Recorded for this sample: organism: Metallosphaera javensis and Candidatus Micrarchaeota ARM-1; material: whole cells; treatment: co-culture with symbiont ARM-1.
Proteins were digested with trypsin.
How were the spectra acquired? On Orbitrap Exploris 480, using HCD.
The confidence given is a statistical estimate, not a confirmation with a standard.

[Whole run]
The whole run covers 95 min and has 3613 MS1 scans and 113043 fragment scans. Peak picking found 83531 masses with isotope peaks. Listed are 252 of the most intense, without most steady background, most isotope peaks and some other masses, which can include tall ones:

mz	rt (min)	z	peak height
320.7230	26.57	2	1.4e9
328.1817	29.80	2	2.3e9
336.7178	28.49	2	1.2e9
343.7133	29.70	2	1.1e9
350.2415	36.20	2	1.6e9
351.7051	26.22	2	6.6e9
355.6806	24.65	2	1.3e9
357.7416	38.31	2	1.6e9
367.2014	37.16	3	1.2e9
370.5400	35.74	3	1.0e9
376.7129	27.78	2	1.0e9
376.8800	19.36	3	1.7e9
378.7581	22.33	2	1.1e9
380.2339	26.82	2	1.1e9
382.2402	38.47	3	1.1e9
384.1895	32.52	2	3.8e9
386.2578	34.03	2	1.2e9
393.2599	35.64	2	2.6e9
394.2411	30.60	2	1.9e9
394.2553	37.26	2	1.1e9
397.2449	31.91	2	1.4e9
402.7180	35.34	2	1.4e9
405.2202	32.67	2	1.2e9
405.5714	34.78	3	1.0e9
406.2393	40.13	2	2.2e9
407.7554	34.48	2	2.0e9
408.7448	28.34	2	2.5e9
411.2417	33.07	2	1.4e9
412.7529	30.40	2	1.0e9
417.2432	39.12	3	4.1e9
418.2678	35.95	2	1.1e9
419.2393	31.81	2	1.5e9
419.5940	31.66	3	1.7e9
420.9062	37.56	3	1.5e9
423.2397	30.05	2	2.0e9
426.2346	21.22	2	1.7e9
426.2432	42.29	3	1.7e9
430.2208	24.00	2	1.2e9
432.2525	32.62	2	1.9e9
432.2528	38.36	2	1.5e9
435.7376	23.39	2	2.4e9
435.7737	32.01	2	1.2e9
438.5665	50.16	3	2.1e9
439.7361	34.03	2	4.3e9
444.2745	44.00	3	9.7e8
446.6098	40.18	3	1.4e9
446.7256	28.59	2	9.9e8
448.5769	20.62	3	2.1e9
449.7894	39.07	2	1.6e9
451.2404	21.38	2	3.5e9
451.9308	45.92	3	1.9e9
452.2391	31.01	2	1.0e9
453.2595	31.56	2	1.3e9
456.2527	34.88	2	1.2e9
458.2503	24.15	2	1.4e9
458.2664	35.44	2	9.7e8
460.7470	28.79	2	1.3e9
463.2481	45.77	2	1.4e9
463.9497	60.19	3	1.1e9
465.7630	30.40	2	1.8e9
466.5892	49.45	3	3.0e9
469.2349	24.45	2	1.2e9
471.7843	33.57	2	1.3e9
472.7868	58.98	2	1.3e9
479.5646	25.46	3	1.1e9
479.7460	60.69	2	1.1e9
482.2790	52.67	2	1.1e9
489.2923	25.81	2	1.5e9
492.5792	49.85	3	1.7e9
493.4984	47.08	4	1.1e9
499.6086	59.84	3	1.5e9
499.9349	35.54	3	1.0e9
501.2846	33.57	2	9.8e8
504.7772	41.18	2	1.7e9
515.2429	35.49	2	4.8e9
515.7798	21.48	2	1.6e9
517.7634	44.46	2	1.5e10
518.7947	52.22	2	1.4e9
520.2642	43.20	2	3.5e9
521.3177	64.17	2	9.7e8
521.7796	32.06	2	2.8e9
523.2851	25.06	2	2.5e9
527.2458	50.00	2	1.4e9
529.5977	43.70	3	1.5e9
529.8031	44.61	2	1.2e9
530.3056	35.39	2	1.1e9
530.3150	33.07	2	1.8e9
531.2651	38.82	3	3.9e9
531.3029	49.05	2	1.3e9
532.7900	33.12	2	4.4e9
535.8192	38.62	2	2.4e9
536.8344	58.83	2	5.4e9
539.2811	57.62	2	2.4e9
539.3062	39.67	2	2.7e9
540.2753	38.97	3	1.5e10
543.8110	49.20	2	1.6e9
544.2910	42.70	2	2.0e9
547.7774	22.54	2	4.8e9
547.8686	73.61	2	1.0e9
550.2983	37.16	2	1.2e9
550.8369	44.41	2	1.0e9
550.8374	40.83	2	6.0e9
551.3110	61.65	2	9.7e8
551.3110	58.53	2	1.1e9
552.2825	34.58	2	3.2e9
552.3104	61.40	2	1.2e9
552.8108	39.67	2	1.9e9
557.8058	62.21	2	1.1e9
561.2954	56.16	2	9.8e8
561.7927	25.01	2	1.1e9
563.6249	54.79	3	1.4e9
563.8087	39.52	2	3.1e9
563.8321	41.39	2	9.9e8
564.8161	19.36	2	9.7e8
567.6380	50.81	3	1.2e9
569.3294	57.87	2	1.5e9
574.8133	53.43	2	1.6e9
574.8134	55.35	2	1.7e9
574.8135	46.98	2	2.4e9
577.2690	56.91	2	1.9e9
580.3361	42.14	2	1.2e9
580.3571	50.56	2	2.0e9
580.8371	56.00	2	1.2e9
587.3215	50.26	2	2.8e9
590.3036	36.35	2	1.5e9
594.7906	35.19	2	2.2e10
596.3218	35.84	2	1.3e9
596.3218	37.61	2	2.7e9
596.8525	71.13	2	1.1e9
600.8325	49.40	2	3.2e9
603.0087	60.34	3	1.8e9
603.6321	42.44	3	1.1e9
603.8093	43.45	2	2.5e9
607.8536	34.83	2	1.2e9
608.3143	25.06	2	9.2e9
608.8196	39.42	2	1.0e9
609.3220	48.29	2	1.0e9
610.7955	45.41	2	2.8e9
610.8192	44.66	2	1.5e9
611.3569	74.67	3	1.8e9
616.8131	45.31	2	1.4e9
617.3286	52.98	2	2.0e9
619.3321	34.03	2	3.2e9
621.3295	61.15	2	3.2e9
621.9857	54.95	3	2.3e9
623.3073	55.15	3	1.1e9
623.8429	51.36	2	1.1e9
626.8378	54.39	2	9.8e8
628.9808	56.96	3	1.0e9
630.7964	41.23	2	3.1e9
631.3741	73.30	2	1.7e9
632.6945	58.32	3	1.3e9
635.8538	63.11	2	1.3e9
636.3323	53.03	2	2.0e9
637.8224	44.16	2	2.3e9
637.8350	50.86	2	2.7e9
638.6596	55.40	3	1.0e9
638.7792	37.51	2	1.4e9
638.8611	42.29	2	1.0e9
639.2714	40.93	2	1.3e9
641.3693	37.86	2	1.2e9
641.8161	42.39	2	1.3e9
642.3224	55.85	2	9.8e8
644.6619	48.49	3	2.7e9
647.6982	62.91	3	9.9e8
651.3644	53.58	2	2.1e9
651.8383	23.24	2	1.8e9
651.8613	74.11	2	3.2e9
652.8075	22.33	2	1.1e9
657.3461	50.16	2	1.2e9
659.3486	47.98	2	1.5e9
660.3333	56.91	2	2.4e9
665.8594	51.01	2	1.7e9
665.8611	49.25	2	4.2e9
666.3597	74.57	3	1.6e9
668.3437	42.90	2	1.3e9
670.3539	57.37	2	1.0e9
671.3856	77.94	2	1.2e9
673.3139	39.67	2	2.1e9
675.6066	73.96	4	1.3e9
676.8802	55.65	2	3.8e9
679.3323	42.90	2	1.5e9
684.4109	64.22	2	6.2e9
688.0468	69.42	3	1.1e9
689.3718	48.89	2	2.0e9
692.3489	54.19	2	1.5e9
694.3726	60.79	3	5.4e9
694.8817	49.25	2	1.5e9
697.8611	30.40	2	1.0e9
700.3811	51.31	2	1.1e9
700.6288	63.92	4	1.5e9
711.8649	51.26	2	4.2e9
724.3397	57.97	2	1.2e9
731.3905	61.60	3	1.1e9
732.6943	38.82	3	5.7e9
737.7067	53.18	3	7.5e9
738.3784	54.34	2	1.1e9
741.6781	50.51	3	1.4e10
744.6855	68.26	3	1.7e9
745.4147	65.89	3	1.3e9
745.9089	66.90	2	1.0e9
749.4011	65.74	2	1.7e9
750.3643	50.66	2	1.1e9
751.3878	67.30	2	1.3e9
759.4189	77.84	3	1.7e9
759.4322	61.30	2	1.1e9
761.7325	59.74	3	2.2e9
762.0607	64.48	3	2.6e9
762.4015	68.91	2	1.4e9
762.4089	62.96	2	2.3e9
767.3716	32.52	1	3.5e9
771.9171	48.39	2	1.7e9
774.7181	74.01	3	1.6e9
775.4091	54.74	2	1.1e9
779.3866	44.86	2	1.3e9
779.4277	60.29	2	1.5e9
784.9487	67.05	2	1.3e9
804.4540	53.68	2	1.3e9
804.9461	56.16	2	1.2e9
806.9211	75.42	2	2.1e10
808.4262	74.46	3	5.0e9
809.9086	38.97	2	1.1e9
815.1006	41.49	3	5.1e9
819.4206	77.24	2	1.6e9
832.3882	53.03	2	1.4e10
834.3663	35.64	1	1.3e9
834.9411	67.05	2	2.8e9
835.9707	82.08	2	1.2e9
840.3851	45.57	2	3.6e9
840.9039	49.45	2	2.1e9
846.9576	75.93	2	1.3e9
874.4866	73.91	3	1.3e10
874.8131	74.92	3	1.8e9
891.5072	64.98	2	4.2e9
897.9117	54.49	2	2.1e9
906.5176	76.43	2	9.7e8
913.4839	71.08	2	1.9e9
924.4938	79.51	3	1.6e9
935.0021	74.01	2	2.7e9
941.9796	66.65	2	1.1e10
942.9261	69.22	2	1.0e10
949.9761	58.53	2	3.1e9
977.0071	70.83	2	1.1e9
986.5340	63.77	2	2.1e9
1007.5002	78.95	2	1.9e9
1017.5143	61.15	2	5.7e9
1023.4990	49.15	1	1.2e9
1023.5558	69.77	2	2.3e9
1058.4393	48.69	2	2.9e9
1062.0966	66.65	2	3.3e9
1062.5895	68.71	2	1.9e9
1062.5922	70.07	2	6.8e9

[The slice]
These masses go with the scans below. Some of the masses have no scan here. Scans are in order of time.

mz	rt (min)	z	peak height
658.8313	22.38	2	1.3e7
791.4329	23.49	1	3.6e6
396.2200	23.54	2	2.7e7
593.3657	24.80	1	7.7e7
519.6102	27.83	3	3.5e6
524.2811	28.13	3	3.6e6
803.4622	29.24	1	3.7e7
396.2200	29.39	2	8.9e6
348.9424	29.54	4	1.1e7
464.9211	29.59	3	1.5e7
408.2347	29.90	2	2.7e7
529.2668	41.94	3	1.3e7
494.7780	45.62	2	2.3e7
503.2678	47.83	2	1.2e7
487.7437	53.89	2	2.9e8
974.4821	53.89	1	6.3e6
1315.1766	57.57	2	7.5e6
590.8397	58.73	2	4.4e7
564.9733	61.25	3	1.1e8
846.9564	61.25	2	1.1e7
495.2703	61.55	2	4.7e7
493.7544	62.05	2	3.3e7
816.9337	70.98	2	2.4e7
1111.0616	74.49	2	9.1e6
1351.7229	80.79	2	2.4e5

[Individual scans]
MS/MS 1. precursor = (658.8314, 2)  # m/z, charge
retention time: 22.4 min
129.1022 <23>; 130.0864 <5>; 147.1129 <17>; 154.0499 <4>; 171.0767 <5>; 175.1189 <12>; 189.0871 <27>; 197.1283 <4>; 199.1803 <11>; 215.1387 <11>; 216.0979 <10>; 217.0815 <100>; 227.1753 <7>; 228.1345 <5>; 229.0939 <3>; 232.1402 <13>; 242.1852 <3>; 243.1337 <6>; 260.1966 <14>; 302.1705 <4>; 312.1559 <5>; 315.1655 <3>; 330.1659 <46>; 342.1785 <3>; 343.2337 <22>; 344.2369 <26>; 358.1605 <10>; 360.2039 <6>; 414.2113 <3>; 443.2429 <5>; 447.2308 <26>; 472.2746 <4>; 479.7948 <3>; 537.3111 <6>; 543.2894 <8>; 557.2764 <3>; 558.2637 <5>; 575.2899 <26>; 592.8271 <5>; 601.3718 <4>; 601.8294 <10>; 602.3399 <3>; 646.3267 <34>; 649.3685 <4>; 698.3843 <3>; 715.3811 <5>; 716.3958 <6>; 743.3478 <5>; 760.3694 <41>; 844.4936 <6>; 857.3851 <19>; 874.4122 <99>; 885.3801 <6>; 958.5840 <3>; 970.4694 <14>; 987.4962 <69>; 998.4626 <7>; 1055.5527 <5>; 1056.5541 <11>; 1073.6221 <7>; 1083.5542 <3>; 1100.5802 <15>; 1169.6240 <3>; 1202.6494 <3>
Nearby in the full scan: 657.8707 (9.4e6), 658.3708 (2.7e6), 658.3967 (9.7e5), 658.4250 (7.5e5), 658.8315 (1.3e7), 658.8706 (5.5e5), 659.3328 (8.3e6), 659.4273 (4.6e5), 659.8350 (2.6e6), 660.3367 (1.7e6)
Matched peaks:
m/z 175.1189: y_1
m/z 189.0871: a_2
m/z 199.1803: internal IL-CO
m/z 215.1387: internal EI-CO
m/z 216.0979: internal QS
m/z 217.0815: b_2
m/z 227.1753: internal IL
m/z 228.1345: internal LN
m/z 229.0939: internal NN
m/z 232.1402: y_2
m/z 243.1337: internal EI
m/z 302.1705: a_3
m/z 312.1559: b_3-H2O
m/z 330.1659: b_3
m/z 342.1785: internal LNN
m/z 447.2308: y_4
m/z 557.2764: y_5-H2O
m/z 558.2637: y_5-NH3
m/z 575.2899: y_5
m/z 646.3267: y_6
m/z 743.3478: y_7-NH3
m/z 760.3694: y_7
m/z 857.3851: y_8-NH3
m/z 874.4122: y_8
m/z 970.4694: y_9-NH3
m/z 987.4962: y_9
m/z 1083.5542: y_10-NH3
m/z 1100.5802: y_10
Possible identities:
1. SEILNNAQSQGR 0.99

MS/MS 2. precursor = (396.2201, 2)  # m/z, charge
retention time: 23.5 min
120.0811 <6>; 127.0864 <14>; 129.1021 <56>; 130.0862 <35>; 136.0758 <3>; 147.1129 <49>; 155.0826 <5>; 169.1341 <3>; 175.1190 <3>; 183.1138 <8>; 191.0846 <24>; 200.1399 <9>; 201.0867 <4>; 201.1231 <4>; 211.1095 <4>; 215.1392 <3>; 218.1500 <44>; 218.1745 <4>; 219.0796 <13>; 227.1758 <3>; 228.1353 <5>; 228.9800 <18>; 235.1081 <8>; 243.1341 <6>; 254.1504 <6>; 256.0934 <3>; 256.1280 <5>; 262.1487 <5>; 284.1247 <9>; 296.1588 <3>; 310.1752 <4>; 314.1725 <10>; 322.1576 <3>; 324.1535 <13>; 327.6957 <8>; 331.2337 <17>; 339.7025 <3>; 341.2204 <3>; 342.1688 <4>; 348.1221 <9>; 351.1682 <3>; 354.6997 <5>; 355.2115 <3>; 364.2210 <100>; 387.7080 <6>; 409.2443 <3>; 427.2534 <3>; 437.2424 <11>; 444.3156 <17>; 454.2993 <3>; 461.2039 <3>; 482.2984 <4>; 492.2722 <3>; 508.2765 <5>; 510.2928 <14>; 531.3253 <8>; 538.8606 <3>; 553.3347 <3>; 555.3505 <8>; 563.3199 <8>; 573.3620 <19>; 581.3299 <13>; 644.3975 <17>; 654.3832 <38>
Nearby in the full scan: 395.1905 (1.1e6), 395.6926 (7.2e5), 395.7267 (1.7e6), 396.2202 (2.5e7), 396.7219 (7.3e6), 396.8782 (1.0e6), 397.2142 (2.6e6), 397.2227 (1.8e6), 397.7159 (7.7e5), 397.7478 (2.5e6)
Matched peaks:
m/z 129.1021: y_1-H2O
m/z 130.0862: y_1-NH3
m/z 147.1129: y_1
m/z 155.0826: b_2-CH4SO
m/z 191.0846: a_2
m/z 200.1399: y_2-H2O
m/z 201.1231: y_2-NH3
m/z 218.1500: y_2
m/z 219.0796: b_2
m/z 284.1247: b_3-CH4SO
m/z 331.2337: y_3
m/z 348.1221: b_3
m/z 364.2210: precursor-CH4SO^2
m/z 387.7080: precursor-NH3^2
m/z 427.2534: internal ELLA
m/z 444.3156: y_4
m/z 461.2039: b_4
m/z 510.2928: b_5-CH4SO
m/z 555.3505: y_5-H2O
m/z 573.3620: y_5
m/z 581.3299: b_6-CH4SO
Possible identities:
1. AM[+15.9949]ELLAK 0.98

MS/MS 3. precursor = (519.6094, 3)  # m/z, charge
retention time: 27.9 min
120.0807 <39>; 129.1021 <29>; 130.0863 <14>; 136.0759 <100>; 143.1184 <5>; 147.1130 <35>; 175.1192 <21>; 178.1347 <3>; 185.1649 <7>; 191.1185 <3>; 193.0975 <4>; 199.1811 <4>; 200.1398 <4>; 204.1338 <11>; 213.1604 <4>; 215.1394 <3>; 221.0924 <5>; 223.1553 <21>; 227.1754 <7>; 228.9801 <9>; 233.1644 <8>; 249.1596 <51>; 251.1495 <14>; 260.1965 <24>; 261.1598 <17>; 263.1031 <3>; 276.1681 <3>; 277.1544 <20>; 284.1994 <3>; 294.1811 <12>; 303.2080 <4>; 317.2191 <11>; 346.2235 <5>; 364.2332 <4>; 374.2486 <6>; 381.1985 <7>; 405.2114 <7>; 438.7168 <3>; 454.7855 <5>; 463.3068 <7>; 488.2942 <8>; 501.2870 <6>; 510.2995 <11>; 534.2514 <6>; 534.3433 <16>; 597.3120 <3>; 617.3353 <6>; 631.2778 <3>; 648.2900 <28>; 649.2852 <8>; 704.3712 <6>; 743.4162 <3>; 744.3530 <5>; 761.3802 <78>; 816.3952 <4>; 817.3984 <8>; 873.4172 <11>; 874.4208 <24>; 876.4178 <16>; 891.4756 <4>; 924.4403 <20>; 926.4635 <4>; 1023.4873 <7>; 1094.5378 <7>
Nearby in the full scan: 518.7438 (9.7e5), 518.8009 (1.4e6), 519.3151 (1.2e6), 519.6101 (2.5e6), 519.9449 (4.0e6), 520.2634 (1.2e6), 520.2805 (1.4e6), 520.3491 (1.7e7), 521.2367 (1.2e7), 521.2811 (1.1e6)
Matched peaks:
m/z 120.0807: immonium F
m/z 175.1192: y_1
m/z 223.1553: a_2
m/z 251.1495: b_2
m/z 284.1994: internal LVA
m/z 303.2080: y_2
m/z 346.2235: b_3-H2O
m/z 364.2332: b_3
m/z 374.2486: y_3
m/z 381.1985: y_7^2
m/z 438.7168: y_8^2
m/z 463.3068: b_4
m/z 488.2942: y_4
m/z 534.3433: b_5
m/z 617.3353: y_5
m/z 704.3712: y_6
m/z 744.3530: y_7-NH3
m/z 761.3802: y_7
m/z 876.4178: y_8
m/z 1023.4873: y_9
m/z 1094.5378: y_10
Possible identities:
1. HILVAFDGSENAKR 0.99

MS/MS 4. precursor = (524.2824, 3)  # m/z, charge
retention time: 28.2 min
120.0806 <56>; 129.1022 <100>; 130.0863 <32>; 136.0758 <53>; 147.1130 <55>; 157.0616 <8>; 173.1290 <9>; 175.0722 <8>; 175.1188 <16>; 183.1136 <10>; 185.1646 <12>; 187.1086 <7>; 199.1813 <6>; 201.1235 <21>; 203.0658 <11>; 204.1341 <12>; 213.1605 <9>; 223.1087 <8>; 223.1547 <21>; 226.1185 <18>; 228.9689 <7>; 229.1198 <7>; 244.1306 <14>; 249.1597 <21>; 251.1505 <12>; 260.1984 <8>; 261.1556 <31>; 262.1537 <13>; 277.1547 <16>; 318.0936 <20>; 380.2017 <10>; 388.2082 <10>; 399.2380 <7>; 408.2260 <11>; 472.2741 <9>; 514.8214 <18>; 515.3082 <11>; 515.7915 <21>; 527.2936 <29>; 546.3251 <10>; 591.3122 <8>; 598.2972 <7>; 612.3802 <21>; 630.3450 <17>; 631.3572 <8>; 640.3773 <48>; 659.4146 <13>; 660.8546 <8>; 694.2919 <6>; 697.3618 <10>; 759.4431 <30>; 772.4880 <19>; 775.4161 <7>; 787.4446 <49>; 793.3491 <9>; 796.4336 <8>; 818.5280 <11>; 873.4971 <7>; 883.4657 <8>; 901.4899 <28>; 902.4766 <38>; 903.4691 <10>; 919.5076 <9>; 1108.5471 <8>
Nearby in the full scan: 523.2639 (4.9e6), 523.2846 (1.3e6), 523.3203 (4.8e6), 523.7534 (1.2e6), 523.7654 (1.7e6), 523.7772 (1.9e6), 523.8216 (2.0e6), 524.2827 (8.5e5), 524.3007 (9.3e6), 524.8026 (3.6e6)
Matched peaks: no ion series assigned
Possible identities: none found

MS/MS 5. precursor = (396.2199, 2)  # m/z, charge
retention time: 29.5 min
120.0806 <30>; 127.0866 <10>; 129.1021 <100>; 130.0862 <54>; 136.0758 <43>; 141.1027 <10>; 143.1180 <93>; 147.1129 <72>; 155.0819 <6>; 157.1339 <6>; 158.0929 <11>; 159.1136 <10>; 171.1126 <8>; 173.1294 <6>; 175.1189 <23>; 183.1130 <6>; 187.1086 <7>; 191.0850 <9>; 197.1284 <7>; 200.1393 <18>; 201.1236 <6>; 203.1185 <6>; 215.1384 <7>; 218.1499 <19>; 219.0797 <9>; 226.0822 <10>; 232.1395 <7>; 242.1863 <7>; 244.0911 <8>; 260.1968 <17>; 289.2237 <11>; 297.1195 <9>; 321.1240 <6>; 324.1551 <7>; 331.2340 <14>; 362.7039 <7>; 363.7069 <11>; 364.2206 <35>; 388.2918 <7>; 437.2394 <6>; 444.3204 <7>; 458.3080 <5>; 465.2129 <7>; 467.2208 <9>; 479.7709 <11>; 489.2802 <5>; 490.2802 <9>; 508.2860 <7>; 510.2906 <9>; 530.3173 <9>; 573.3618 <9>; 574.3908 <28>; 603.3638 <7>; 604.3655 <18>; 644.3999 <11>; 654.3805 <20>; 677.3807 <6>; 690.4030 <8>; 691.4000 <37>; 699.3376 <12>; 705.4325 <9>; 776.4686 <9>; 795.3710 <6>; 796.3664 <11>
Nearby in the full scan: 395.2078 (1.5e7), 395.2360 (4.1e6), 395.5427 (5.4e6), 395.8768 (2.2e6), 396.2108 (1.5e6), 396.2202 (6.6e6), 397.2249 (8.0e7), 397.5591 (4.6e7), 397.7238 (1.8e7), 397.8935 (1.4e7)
The same precursor as scan 2, but 6 min later. The peaks in common include that scan's b_2, y_1, y_2, y_3, y_4 and y_5.
Matched peaks:
m/z 129.1021: y_1-H2O
m/z 130.0862: y_1-NH3
m/z 147.1129: y_1
m/z 155.0819: b_2-CH4SO
m/z 191.0850: a_2
m/z 200.1393: y_2-H2O
m/z 201.1236: y_2-NH3
m/z 218.1499: y_2
m/z 219.0797: b_2
m/z 331.2340: y_3
m/z 364.2206: precursor-CH4SO^2
m/z 444.3204: y_4
m/z 510.2906: b_5-CH4SO
m/z 573.3618: y_5
Possible identities:
1. AM[+15.9949]ELLAK 0.98

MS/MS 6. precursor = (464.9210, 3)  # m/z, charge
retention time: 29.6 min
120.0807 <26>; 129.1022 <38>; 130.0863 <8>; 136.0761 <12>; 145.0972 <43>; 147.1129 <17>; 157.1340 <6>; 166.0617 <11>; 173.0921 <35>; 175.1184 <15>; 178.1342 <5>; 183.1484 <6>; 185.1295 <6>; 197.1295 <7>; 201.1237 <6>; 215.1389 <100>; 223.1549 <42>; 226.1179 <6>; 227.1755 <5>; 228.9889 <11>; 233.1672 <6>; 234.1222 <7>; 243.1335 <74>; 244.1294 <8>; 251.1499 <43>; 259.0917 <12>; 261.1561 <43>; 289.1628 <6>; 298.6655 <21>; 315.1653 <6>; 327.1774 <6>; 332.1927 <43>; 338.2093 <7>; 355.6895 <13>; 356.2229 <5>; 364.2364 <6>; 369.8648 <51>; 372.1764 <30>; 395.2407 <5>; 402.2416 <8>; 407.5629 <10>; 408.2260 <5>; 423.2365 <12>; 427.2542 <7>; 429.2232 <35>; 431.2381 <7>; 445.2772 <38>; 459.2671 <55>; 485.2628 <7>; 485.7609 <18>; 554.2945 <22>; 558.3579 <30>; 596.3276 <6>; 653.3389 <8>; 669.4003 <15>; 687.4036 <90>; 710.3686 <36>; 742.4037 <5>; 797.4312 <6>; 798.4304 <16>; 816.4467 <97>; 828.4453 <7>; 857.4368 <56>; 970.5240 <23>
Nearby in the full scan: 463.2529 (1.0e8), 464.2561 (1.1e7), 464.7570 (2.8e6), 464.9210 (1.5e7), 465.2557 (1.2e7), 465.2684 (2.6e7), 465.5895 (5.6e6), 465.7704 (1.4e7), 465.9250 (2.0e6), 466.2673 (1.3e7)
Matched peaks:
m/z 120.0807: immonium F
m/z 145.0972: a_2
m/z 173.0921: b_2
m/z 175.1184: y_1
m/z 289.1628: y_2
m/z 298.6655: y_5^2
m/z 327.1774: y_6^2
m/z 355.6895: y_7^2
m/z 364.2364: internal LHI
m/z 369.8648: y_10^3
m/z 395.2407: a_4
m/z 402.2416: y_3
m/z 407.5629: y_11^3
m/z 423.2365: b_4
m/z 429.2232: y_8^2
m/z 431.2381: y_12^3
m/z 459.2671: y_4
m/z 485.7609: y_9^2
m/z 554.2945: y_10^2
m/z 596.3276: y_5
m/z 653.3389: y_6
m/z 710.3686: y_7
m/z 797.4312: b_8
m/z 857.4368: y_8
m/z 970.5240: y_9
Possible identities:
1. TALHIFGGHGLNR 0.99

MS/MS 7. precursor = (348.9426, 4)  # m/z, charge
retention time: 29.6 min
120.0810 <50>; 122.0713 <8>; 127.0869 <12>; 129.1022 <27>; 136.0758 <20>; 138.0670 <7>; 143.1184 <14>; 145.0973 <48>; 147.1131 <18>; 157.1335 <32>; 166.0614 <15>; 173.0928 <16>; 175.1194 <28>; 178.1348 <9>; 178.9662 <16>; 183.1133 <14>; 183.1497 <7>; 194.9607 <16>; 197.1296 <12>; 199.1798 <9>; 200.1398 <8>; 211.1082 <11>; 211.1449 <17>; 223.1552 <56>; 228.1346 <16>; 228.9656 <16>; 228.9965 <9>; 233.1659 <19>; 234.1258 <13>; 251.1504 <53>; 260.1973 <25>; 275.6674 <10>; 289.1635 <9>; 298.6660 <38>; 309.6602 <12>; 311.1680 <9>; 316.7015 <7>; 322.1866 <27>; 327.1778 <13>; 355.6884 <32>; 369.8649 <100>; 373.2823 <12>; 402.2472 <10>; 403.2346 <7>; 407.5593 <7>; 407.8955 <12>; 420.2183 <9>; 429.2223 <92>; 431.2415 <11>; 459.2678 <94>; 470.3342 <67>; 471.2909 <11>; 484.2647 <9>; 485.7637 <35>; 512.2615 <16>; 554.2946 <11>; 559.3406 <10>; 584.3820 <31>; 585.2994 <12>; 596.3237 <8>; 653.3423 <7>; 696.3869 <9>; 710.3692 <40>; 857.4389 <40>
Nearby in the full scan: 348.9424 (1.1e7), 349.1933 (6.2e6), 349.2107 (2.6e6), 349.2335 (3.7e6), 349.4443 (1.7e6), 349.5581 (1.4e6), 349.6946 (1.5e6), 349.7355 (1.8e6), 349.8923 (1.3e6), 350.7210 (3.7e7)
The same neutral mass as scan 6, in a different charge state and at about the same time. Recurring here: that scan's y_7^2, y_8, y_8^2, y_9^2, y_10^2, y_10^3, y_11^3 and y_12^3.
Matched peaks:
m/z 120.0810: immonium F
m/z 145.0973: a_2
m/z 173.0928: b_2
m/z 175.1194: y_1
m/z 200.1398: internal LN-CO
m/z 223.1552: internal LH-CO
m/z 228.1346: internal LN
m/z 251.1504: internal LH
m/z 289.1635: y_2
m/z 298.6660: y_5^2
m/z 322.1866: internal ALH
m/z 327.1778: y_6^2
m/z 355.6884: y_7^2
m/z 369.8649: y_10^3
m/z 402.2472: y_3
m/z 407.5593: y_11^3
m/z 429.2223: y_8^2
m/z 431.2415: y_12^3
m/z 459.2678: y_4
m/z 485.7637: y_9^2
m/z 554.2946: y_10^2
m/z 596.3237: y_5
m/z 653.3423: y_6
m/z 710.3692: y_7
m/z 857.4389: y_8
Possible identities:
1. TALHIFGGHGLNR 0.99

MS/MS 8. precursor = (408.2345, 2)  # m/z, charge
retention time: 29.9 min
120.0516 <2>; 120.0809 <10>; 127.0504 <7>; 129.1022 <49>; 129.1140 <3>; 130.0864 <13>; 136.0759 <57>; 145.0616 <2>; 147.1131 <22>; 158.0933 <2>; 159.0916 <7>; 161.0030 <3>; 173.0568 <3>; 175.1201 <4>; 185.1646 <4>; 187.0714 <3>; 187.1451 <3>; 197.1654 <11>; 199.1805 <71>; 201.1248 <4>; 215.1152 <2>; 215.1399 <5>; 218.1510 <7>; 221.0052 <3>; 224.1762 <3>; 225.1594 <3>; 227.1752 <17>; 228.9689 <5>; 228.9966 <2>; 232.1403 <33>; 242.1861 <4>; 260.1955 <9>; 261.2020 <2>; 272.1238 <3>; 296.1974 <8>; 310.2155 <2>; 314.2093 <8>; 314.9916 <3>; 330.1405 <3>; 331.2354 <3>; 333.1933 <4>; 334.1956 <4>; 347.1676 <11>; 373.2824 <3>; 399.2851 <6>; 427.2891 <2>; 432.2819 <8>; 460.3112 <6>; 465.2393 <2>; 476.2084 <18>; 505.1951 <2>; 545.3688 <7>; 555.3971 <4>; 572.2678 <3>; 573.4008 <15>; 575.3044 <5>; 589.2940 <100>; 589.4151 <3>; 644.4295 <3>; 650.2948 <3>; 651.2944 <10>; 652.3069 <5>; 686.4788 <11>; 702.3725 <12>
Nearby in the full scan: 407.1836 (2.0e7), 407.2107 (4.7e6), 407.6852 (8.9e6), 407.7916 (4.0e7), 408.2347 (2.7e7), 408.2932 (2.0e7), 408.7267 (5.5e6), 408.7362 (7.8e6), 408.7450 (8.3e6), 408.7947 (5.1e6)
Matched peaks: no ion series assigned
Possible identities: no reliable match

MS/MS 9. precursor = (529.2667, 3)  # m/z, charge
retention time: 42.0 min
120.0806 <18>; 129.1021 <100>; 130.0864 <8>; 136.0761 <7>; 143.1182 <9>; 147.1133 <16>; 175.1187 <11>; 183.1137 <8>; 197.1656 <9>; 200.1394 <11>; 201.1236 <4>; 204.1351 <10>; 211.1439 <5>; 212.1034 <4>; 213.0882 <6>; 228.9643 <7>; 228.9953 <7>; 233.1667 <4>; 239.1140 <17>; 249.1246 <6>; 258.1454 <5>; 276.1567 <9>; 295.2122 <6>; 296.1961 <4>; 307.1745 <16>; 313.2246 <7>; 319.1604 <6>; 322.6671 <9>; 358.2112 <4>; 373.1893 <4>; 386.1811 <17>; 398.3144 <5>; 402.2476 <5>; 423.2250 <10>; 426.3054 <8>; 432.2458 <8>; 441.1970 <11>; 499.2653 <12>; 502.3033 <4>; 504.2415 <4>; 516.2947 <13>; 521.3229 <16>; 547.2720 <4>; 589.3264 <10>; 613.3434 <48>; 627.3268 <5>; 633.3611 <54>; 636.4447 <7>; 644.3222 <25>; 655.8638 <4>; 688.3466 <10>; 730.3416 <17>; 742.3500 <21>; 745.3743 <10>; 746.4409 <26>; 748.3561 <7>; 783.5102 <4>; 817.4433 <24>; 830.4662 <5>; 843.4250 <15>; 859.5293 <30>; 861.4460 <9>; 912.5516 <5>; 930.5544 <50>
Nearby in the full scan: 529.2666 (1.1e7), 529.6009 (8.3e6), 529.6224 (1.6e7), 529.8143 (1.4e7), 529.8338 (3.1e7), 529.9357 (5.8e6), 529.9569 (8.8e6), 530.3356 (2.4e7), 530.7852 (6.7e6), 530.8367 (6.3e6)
Matched peaks:
m/z 120.0806: immonium F
m/z 129.1021: y_1-H2O
m/z 130.0864: y_1-NH3
m/z 147.1133: y_1
m/z 204.1351: y_2
m/z 239.1140: b_2
m/z 319.1604: y_3
m/z 322.6671: y_6^2
m/z 373.1893: y_7^2
m/z 386.1811: b_3
m/z 432.2458: y_4
m/z 441.1970: internal PDLD
m/z 499.2653: b_4
m/z 504.2415: internal FIQD
m/z 547.2720: y_5
m/z 627.3268: b_5
m/z 644.3222: y_6
m/z 742.3500: b_6
m/z 745.3743: y_7
Possible identities:
1. THFIQDVTPDLDGK 0.99

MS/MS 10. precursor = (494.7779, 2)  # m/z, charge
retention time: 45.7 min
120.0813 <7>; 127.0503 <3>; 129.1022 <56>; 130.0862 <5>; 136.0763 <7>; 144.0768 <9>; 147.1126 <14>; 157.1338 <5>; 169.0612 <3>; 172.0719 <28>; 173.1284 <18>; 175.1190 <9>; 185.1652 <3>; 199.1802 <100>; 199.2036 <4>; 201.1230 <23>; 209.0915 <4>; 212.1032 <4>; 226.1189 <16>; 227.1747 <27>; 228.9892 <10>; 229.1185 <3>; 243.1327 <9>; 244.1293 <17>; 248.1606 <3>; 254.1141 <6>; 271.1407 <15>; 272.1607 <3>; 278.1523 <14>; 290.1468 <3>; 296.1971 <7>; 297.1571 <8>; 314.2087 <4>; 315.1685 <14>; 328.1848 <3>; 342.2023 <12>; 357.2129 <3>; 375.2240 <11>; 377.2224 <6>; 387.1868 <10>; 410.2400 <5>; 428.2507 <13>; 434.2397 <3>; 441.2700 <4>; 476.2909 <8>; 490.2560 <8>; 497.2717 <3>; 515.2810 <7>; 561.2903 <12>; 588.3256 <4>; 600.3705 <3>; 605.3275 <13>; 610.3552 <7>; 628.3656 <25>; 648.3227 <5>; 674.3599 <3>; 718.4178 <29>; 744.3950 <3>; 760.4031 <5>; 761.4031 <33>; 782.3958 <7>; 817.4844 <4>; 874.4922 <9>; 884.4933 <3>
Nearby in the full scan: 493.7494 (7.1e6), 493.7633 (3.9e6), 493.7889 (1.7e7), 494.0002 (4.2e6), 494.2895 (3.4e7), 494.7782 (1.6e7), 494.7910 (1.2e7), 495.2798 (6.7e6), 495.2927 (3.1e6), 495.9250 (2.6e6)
Matched peaks:
m/z 129.1022: y_1-H2O
m/z 130.0862: y_1-NH3
m/z 144.0768: a_2
m/z 147.1126: y_1
m/z 172.0719: b_2
m/z 254.1141: b_3-NH3
m/z 271.1407: b_3
m/z 278.1523: y_2
m/z 328.1848: internal EVV
m/z 342.2023: internal VLE
m/z 377.2224: y_3
m/z 441.2700: internal VLEV
m/z 476.2909: y_4
m/z 605.3275: y_5
m/z 718.4178: y_6
m/z 817.4844: y_7
Possible identities:
1. NGVLEVVMK 0.99

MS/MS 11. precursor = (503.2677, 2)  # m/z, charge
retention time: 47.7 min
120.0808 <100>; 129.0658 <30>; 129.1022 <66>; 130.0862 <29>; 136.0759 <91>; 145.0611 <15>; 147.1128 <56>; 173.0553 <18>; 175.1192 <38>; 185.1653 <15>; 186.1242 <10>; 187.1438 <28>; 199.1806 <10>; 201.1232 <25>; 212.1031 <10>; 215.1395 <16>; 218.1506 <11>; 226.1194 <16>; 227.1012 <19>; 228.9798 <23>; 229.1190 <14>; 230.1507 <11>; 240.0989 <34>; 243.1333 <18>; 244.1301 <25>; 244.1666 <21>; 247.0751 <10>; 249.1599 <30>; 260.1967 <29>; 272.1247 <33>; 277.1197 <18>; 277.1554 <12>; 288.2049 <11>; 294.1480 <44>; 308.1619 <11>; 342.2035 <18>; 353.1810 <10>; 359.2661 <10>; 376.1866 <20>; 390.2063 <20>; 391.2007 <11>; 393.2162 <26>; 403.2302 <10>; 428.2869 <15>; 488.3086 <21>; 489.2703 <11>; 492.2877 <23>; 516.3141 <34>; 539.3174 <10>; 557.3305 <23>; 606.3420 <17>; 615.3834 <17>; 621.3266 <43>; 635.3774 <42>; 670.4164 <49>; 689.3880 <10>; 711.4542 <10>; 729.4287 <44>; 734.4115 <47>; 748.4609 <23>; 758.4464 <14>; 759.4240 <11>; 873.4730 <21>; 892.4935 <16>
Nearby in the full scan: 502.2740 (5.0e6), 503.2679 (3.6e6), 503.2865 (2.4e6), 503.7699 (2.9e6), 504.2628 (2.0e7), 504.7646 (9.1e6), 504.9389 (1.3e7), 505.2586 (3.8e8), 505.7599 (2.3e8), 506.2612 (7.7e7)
Matched peaks:
m/z 129.1022: y_1-H2O
m/z 130.0862: y_1-NH3
m/z 145.0611: a_2
m/z 147.1128: y_1
m/z 173.0553: b_2
m/z 230.1507: y_2-CH4SO
m/z 244.1301: a_3
m/z 272.1247: b_3
m/z 277.1197: y_2-NH3
m/z 294.1480: y_2
m/z 342.2035: internal VLE
m/z 376.1866: y_3-NH3
m/z 393.2162: y_3
m/z 428.2869: y_4-CH4SO
m/z 492.2877: y_4
m/z 557.3305: y_5-CH4SO
m/z 621.3266: y_5
m/z 670.4164: y_6-CH4SO
m/z 734.4115: y_6
m/z 873.4730: y_8-NH3
Possible identities:
1. N[+0.9840]GVLEVVM[+15.9949]K 0.98

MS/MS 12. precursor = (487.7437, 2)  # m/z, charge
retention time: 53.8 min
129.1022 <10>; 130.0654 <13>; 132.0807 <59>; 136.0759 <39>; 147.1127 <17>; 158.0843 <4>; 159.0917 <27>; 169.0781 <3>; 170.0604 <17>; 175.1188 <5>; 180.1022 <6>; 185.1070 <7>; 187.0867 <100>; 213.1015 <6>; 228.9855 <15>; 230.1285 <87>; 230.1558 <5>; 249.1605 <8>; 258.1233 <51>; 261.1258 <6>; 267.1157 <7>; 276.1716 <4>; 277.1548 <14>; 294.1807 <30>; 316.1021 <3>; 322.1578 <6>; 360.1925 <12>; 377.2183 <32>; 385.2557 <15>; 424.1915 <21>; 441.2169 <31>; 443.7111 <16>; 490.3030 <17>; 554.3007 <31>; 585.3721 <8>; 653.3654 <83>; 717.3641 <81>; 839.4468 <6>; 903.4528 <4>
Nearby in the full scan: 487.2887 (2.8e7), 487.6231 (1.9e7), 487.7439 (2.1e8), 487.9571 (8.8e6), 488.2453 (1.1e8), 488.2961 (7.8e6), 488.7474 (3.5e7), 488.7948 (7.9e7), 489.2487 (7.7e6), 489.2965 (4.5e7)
Matched peaks:
m/z 129.1022: y_1-H2O
m/z 136.0759: immonium Y
m/z 147.1127: y_1
m/z 159.0917: immonium W
m/z 230.1285: a_2
m/z 258.1233: b_2
m/z 261.1258: internal LM[+15.9949]
m/z 276.1716: y_2-H2O
m/z 277.1548: y_2-NH3
m/z 294.1807: y_2
m/z 377.2183: y_3-CH4SO
m/z 424.1915: y_3-NH3
m/z 441.2169: y_3
m/z 443.7111: y_6-NH3^2
m/z 490.3030: y_4-CH4SO
m/z 554.3007: y_4
m/z 653.3654: y_5-CH4SO
m/z 717.3641: y_5
m/z 839.4468: y_6-CH4SO
Possible identities:
1. AWYLM[+15.9949]FK 0.99

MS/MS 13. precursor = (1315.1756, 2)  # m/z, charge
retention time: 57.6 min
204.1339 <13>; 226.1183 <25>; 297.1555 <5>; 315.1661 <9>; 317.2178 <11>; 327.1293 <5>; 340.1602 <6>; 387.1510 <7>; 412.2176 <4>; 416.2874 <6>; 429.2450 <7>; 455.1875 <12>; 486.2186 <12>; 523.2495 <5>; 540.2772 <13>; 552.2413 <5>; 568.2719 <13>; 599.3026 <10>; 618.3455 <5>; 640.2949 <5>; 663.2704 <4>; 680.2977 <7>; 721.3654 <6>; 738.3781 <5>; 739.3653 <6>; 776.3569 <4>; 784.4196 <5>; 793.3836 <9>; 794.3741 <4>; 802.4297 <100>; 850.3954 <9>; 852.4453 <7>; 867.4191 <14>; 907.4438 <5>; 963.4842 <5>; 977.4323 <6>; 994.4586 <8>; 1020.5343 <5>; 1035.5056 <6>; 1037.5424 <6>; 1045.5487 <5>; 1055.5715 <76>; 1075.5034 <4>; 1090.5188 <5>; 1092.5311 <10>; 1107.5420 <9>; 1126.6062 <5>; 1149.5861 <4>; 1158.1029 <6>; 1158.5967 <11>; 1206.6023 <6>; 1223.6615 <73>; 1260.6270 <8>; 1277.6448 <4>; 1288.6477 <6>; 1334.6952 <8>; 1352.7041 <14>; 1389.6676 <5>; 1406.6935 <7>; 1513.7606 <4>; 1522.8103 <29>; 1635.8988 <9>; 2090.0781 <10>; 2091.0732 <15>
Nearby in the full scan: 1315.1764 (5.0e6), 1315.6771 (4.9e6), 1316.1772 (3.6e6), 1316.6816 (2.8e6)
Matched peaks:
m/z 204.1339: y_2
m/z 226.1183: internal PQ
m/z 297.1555: b_3-H2O
m/z 315.1661: b_3
m/z 317.2178: y_3
m/z 327.1293: internal PDN
m/z 340.1602: internal NPQ
m/z 387.1510: internal PSSD
m/z 412.2176: b_4
m/z 416.2874: y_4
m/z 455.1875: internal QPDN
m/z 486.2186: internal PSSDV
m/z 523.2495: b_5-NH3
m/z 540.2772: b_5
m/z 552.2413: internal PQPDN
m/z 568.2719: internal PDNQI
m/z 599.3026: internal PSSDVI
m/z 618.3455: y_6
m/z 680.2977: internal PQPDNQ
m/z 784.4196: y_8-H2O
m/z 802.4297: y_8
m/z 977.4323: b_9-NH3
m/z 994.4586: b_9
m/z 1045.5487: y_21^2
m/z 1055.5715: y_11
m/z 1090.5188: b_10-NH3
m/z 1107.5420: b_10
m/z 1126.6062: y_12
m/z 1149.5861: y_23-NH3^2
m/z 1158.1029: y_23^2
m/z 1158.5967: y_23^2 13C
m/z 1206.6023: y_24-NH3^2
m/z 1223.6615: y_13
m/z 1260.6270: b_12-NH3
m/z 1277.6448: b_12
m/z 1334.6952: y_14-H2O
m/z 1352.7041: y_14
m/z 1389.6676: b_13-NH3
m/z 1406.6935: b_13
m/z 1522.8103: y_16
m/z 1635.8988: y_17
m/z 2090.0781: y_21
m/z 2091.0732: y_21 13C
Possible identities:
1. ISNPQPDNQIGLEPAPGVPSSDVIGK 0.99

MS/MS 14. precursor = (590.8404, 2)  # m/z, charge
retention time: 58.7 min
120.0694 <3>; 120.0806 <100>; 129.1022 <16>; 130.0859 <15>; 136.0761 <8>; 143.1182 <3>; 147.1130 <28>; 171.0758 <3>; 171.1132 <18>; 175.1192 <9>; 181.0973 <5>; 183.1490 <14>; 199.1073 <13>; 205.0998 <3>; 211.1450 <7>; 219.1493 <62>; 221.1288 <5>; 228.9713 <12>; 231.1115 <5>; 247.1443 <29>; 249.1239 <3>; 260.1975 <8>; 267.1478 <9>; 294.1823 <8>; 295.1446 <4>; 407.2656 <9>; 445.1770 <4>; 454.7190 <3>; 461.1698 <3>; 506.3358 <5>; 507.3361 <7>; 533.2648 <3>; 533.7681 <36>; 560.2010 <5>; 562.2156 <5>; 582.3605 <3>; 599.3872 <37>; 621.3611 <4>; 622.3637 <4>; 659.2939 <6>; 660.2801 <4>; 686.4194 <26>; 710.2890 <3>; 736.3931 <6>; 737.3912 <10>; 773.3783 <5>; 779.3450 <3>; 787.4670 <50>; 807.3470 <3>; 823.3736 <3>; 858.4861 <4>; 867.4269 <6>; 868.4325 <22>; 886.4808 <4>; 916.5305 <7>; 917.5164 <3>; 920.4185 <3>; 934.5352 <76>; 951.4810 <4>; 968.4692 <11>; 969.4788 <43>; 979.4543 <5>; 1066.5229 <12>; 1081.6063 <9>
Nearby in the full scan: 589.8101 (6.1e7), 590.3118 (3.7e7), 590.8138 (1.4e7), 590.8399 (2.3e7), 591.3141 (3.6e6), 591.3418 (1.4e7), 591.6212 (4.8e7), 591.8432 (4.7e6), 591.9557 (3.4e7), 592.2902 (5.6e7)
Matched peaks:
m/z 120.0806: immonium F
m/z 171.1132: internal PT-CO
m/z 175.1192: y_1
m/z 181.0973: internal PT-H2O
m/z 199.1073: internal PT
m/z 219.1493: a_2
m/z 221.1288: internal FT-CO
m/z 231.1115: internal FT-H2O
m/z 247.1443: b_2
m/z 249.1239: internal FT
m/z 267.1478: internal FF-CO
m/z 295.1446: internal FF
m/z 582.3605: y_5-NH3
m/z 599.3872: y_5
m/z 686.4194: y_6
m/z 787.4670: y_7
m/z 916.5305: y_8-H2O
m/z 917.5164: y_8-NH3
m/z 934.5352: y_8
m/z 1081.6063: y_9
Possible identities:
1. VFFTSPTLLR 0.99

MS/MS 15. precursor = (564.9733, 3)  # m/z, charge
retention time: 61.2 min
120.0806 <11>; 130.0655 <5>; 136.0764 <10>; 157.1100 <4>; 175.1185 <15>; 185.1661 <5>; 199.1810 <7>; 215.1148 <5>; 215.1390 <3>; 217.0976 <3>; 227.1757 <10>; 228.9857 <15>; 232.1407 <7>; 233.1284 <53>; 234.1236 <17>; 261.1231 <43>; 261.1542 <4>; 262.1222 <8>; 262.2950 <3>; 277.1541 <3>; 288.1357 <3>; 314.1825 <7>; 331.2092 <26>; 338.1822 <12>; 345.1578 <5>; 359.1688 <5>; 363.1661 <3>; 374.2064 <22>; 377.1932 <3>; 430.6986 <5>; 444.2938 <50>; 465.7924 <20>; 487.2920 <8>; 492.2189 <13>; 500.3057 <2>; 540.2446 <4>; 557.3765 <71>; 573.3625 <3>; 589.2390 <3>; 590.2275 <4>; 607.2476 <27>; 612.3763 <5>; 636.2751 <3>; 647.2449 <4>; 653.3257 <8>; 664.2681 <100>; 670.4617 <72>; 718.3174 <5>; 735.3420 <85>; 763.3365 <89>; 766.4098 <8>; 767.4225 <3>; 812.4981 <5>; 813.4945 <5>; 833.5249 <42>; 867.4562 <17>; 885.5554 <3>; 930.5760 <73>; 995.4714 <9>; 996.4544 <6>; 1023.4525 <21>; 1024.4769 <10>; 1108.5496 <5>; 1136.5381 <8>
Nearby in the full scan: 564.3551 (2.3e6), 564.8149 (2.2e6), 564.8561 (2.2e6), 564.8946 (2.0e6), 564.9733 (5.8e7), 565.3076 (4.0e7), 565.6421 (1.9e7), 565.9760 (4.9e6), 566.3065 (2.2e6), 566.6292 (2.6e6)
Matched peaks: no ion series assigned
Possible identities: unassigned

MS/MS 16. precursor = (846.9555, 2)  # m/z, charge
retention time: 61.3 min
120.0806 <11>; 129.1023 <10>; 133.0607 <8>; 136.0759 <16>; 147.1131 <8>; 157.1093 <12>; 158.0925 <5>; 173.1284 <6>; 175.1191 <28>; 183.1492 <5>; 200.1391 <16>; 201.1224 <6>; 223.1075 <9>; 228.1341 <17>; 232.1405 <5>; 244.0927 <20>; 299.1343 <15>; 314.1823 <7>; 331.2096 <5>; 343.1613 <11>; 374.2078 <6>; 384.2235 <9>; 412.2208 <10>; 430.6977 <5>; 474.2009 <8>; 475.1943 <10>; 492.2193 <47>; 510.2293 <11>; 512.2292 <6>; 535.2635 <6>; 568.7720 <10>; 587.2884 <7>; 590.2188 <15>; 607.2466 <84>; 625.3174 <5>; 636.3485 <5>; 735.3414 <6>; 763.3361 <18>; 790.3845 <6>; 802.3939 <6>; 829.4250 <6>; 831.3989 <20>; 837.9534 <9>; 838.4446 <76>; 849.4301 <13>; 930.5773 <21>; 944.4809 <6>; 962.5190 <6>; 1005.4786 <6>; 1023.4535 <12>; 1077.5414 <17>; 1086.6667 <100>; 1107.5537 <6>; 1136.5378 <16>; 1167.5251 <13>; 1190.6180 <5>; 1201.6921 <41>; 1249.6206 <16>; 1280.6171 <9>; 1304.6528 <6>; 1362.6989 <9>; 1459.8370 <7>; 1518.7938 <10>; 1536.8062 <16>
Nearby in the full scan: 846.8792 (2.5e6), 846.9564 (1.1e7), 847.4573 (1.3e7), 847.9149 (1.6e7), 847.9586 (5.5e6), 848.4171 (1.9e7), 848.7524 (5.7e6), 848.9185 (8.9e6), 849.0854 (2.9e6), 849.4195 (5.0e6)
Matched peaks: no ion series assigned
Possible identities: unassigned

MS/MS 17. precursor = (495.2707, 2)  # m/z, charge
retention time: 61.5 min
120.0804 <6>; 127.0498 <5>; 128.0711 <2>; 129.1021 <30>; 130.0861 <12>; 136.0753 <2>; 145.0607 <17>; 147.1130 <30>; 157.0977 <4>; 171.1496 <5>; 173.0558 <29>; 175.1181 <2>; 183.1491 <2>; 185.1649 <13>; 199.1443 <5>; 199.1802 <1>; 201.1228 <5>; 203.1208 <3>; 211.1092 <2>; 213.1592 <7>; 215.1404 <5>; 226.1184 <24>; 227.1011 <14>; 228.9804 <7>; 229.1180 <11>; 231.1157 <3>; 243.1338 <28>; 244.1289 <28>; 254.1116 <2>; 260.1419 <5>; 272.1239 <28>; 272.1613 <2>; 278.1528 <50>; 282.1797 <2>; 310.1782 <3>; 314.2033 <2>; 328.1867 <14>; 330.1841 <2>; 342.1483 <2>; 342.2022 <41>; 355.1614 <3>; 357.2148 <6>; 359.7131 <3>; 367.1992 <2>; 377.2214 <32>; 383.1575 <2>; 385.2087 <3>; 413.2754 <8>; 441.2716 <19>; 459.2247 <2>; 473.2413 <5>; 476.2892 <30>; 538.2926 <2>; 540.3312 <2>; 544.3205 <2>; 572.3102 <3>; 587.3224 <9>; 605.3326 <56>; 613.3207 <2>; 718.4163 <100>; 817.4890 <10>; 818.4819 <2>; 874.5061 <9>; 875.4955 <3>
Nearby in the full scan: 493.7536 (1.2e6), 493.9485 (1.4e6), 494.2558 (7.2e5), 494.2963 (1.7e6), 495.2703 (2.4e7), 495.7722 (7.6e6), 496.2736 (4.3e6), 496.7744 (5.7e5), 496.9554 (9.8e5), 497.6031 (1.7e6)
Compared with scan 10, this peptide measures about 0.99 Da heavier. Recurring here: that scan's y_1, y_2, y_3, y_4, y_5, y_6 and y_7. Moved by the same mass: that scan's b_2 to 173.0558, b_3 to 272.1239.
Matched peaks:
m/z 129.1021: y_1-H2O
m/z 130.0861: y_1-NH3
m/z 145.0607: a_2
m/z 147.1130: y_1
m/z 157.0977: internal GV
m/z 171.1496: internal VV-CO
m/z 173.0558: b_2
m/z 185.1649: internal VL-CO
m/z 199.1443: internal VV
m/z 201.1228: internal EV-CO
m/z 203.1208: internal VM-CO
m/z 211.1092: internal EV-H2O
m/z 213.1592: internal VL
m/z 215.1404: internal LE-CO
m/z 229.1180: internal EV
m/z 231.1157: internal VM
m/z 243.1338: internal LE
m/z 244.1289: a_3
m/z 254.1116: b_3-H2O
m/z 260.1419: y_2-H2O
m/z 272.1239: b_3
m/z 278.1528: y_2
m/z 310.1782: internal EVV-H2O
m/z 328.1867: internal EVV
m/z 330.1841: internal VVM
m/z 342.2022: internal VLE
m/z 357.2148: a_4
m/z 359.7131: y_6^2
m/z 367.1992: b_4-H2O
m/z 377.2214: y_3
m/z 385.2087: b_4
m/z 441.2716: internal VLEV
m/z 459.2247: internal EVVM
m/z 476.2892: y_4
m/z 587.3224: y_5-H2O
m/z 605.3326: y_5
m/z 613.3207: b_6
m/z 718.4163: y_6
m/z 817.4890: y_7
m/z 874.5061: y_8
Possible identities:
1. N[+0.9840]GVLEVVMK 0.99

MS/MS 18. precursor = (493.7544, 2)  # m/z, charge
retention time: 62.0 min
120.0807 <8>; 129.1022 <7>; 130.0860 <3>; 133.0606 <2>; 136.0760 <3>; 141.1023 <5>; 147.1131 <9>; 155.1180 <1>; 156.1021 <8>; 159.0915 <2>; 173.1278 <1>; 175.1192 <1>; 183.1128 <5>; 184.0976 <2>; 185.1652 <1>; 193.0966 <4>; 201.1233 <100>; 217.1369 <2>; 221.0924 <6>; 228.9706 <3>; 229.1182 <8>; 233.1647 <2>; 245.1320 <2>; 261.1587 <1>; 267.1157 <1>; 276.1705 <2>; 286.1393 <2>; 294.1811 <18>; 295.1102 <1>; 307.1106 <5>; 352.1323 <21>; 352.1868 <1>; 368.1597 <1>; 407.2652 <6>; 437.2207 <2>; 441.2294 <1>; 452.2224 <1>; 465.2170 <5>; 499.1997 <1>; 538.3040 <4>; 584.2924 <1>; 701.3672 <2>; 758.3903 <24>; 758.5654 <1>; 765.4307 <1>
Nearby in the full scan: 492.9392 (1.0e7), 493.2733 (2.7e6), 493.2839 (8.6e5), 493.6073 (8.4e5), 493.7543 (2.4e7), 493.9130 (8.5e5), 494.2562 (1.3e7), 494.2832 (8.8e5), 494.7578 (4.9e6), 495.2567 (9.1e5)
Matched peaks:
m/z 120.0807: immonium F
m/z 129.1022: y_1-H2O
m/z 130.0860: y_1-NH3
m/z 136.0760: immonium Y
m/z 147.1131: y_1
m/z 193.0966: internal GY-CO
m/z 201.1233: a_2
m/z 217.1369: internal MI-CO
m/z 221.0924: internal GY
m/z 229.1182: b_2
m/z 233.1647: internal IF-CO
m/z 245.1320: internal MI
m/z 261.1587: internal IF
m/z 267.1157: internal YM-CO
m/z 276.1705: y_2-H2O
m/z 286.1393: b_3
m/z 294.1811: y_2
m/z 295.1102: internal YM
m/z 352.1323: internal GYM
m/z 407.2652: y_3
m/z 465.2170: internal IGYM
m/z 538.3040: y_4
m/z 701.3672: y_5
m/z 758.3903: y_6
Possible identities:
1. DIGYMIFK 0.99

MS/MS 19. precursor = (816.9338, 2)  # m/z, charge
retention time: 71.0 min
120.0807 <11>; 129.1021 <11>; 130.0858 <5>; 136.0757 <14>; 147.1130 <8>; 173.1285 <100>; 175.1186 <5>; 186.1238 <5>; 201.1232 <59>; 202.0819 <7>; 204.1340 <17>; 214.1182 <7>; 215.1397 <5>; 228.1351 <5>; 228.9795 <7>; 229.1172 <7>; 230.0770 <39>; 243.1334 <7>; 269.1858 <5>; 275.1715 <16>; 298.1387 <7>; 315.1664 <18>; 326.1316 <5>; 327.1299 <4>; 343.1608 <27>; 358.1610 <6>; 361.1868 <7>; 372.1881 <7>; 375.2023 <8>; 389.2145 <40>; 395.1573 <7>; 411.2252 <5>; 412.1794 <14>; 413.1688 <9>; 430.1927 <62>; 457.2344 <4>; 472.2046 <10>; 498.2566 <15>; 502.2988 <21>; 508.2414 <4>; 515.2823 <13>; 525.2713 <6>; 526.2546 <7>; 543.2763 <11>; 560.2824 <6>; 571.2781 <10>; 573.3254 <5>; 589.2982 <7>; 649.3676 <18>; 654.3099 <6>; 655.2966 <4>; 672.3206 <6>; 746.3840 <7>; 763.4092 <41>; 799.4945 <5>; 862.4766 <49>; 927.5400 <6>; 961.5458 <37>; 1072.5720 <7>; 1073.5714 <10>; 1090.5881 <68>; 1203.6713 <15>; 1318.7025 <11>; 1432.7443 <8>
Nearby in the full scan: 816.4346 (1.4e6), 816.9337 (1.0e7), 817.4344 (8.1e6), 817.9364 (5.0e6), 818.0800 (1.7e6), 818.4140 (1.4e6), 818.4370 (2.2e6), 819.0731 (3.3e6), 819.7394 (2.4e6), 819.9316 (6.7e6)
Matched peaks:
m/z 120.0807: immonium F
m/z 129.1021: y_1-H2O
m/z 130.0858: y_1-NH3
m/z 147.1130: y_1
m/z 173.1285: a_2
m/z 186.1238: y_2-H2O
m/z 201.1232: b_2
m/z 202.0819: internal ND-CO
m/z 204.1340: y_2
m/z 214.1182: internal VN
m/z 215.1397: internal IE-CO
m/z 228.1351: internal LN
m/z 229.1172: internal DI
m/z 230.0770: internal ND
m/z 243.1334: internal IE
m/z 275.1715: y_3
m/z 298.1387: b_3-NH3
m/z 315.1664: b_3
m/z 343.1608: internal LND
m/z 358.1610: internal DIE
m/z 361.1868: internal VNF
m/z 372.1881: y_4-NH3
m/z 375.2023: internal NFL
m/z 389.2145: y_4
m/z 412.1794: b_4-H2O
m/z 413.1688: b_4-NH3
m/z 430.1927: b_4
m/z 472.2046: internal NDIE
m/z 502.2988: y_5
m/z 515.2823: a_5
m/z 525.2713: b_5-H2O
m/z 526.2546: b_5-NH3
m/z 543.2763: b_5
m/z 649.3676: y_6
m/z 654.3099: b_6-H2O
m/z 655.2966: b_6-NH3
m/z 672.3206: b_6
m/z 746.3840: y_7-NH3
m/z 763.4092: y_7
m/z 862.4766: y_8
m/z 961.5458: y_9
m/z 1072.5720: y_10-H2O
m/z 1073.5714: y_10-NH3
m/z 1090.5881: y_10
m/z 1203.6713: y_11
m/z 1318.7025: y_12
m/z 1432.7443: y_13
Possible identities:
1. SLNDIEVVNFLNAGK 0.99

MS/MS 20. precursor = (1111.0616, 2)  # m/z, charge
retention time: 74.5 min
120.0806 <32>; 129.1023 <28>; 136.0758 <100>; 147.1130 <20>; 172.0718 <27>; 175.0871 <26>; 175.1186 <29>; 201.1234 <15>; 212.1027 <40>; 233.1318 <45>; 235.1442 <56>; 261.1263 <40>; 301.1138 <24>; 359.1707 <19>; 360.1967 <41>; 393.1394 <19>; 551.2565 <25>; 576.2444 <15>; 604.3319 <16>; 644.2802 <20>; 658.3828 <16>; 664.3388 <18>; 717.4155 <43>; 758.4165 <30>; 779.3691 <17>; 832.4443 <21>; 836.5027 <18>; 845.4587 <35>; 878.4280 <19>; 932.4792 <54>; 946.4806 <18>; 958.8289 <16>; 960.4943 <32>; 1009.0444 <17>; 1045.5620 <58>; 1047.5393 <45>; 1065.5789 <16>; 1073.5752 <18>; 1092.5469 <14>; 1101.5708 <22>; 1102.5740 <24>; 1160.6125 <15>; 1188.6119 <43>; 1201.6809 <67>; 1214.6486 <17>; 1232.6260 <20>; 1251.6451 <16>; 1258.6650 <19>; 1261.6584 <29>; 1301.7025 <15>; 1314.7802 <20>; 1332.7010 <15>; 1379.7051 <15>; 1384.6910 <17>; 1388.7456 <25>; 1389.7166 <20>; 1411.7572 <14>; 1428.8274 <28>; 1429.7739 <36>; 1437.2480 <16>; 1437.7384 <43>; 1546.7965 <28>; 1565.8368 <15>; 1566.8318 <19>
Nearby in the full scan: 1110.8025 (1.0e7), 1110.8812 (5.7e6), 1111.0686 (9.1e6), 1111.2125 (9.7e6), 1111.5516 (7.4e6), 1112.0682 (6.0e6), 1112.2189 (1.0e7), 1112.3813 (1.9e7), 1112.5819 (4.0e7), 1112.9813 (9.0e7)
Matched peaks:
m/z 129.1023: y_1-H2O
m/z 147.1130: y_1
m/z 233.1318: a_2
m/z 261.1263: b_2
m/z 360.1967: b_3
m/z 717.4155: y_7
m/z 832.4443: y_8
m/z 946.4806: y_9
m/z 1047.5393: y_10
m/z 1102.5740: precursor-NH3^2
m/z 1160.6125: y_11
m/z 1261.6584: y_12
m/z 1389.7166: b_13
m/z 1546.7965: y_15
Possible identities:
1. M[+15.9949]LVDSLGDITITNDGATILDK 0.50
2. M[+15.9949]LVDSLGDITITNDGATLLDK 0.50
The I/L forms fit the peaks equally well.

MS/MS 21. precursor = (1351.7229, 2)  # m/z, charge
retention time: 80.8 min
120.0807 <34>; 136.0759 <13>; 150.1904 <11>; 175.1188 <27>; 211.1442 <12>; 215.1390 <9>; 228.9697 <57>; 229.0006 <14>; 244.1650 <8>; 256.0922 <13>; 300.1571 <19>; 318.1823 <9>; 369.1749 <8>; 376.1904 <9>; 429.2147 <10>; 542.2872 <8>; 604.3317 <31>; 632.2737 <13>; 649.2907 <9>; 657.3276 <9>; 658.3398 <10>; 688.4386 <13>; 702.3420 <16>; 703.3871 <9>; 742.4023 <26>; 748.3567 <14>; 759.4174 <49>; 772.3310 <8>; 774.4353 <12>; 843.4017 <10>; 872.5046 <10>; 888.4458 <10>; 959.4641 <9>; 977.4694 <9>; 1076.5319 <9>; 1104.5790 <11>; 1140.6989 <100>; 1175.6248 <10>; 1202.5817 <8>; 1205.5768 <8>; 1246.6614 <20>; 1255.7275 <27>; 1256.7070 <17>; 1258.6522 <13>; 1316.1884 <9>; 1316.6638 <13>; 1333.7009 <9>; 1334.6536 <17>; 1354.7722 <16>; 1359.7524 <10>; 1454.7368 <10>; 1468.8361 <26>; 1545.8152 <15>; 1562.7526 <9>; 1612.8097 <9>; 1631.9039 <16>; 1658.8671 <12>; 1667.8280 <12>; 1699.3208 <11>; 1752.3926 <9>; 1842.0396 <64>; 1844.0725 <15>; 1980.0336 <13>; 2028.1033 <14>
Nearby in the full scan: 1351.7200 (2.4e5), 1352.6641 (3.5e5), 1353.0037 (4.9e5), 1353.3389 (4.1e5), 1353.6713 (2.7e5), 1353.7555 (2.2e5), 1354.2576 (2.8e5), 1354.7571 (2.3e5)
Matched peaks:
m/z 120.0807: immonium F
m/z 136.0759: immonium Y
m/z 175.1188: y_1
m/z 300.1571: b_3
m/z 318.1823: internal GLF
m/z 376.1904: internal FLD
m/z 429.2147: b_4-H2O
m/z 657.3276: b_6-H2O
m/z 688.4386: y_6
m/z 702.3420: internal PLYNVD
m/z 1140.6989: y_10
m/z 1255.7275: y_11
m/z 1468.8361: y_13
m/z 1562.7526: b_14
m/z 1631.9039: y_14
m/z 1842.0396: y_16
m/z 2028.1033: y_18
Possible identities:
1. EGLFLDGEPLYNVDPELLSLLSLR 0.90

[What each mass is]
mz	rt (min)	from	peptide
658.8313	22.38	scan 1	SEILNNAQSQGR
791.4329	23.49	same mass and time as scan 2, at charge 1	AM[+15.9949]ELLAK
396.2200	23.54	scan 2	AM[+15.9949]ELLAK
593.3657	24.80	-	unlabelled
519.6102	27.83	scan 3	HILVAFDGSENAKR
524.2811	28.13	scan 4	unlabelled
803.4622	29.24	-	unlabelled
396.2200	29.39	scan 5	AM[+15.9949]ELLAK
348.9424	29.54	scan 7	TALHIFGGHGLNR
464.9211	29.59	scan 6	TALHIFGGHGLNR
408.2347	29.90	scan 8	unlabelled
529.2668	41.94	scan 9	THFIQDVTPDLDGK
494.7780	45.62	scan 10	NGVLEVVMK
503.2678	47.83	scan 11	N[+0.9840]GVLEVVM[+15.9949]K
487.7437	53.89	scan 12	AWYLM[+15.9949]FK
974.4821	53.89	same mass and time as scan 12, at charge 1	AWYLM[+15.9949]FK
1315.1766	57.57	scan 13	ISNPQPDNQIGLEPAPGVPSSDVIGK
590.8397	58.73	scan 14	VFFTSPTLLR
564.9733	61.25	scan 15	unlabelled
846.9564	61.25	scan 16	unlabelled
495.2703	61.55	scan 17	N[+0.9840]GVLEVVMK
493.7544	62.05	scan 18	DIGYMIFK
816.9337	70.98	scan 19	SLNDIEVVNFLNAGK
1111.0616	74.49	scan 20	M[+15.9949]LVDSLGDITITNDGATILDK (I or L uncertain)
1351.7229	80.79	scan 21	EGLFLDGEPLYNVDPELLSLLSLR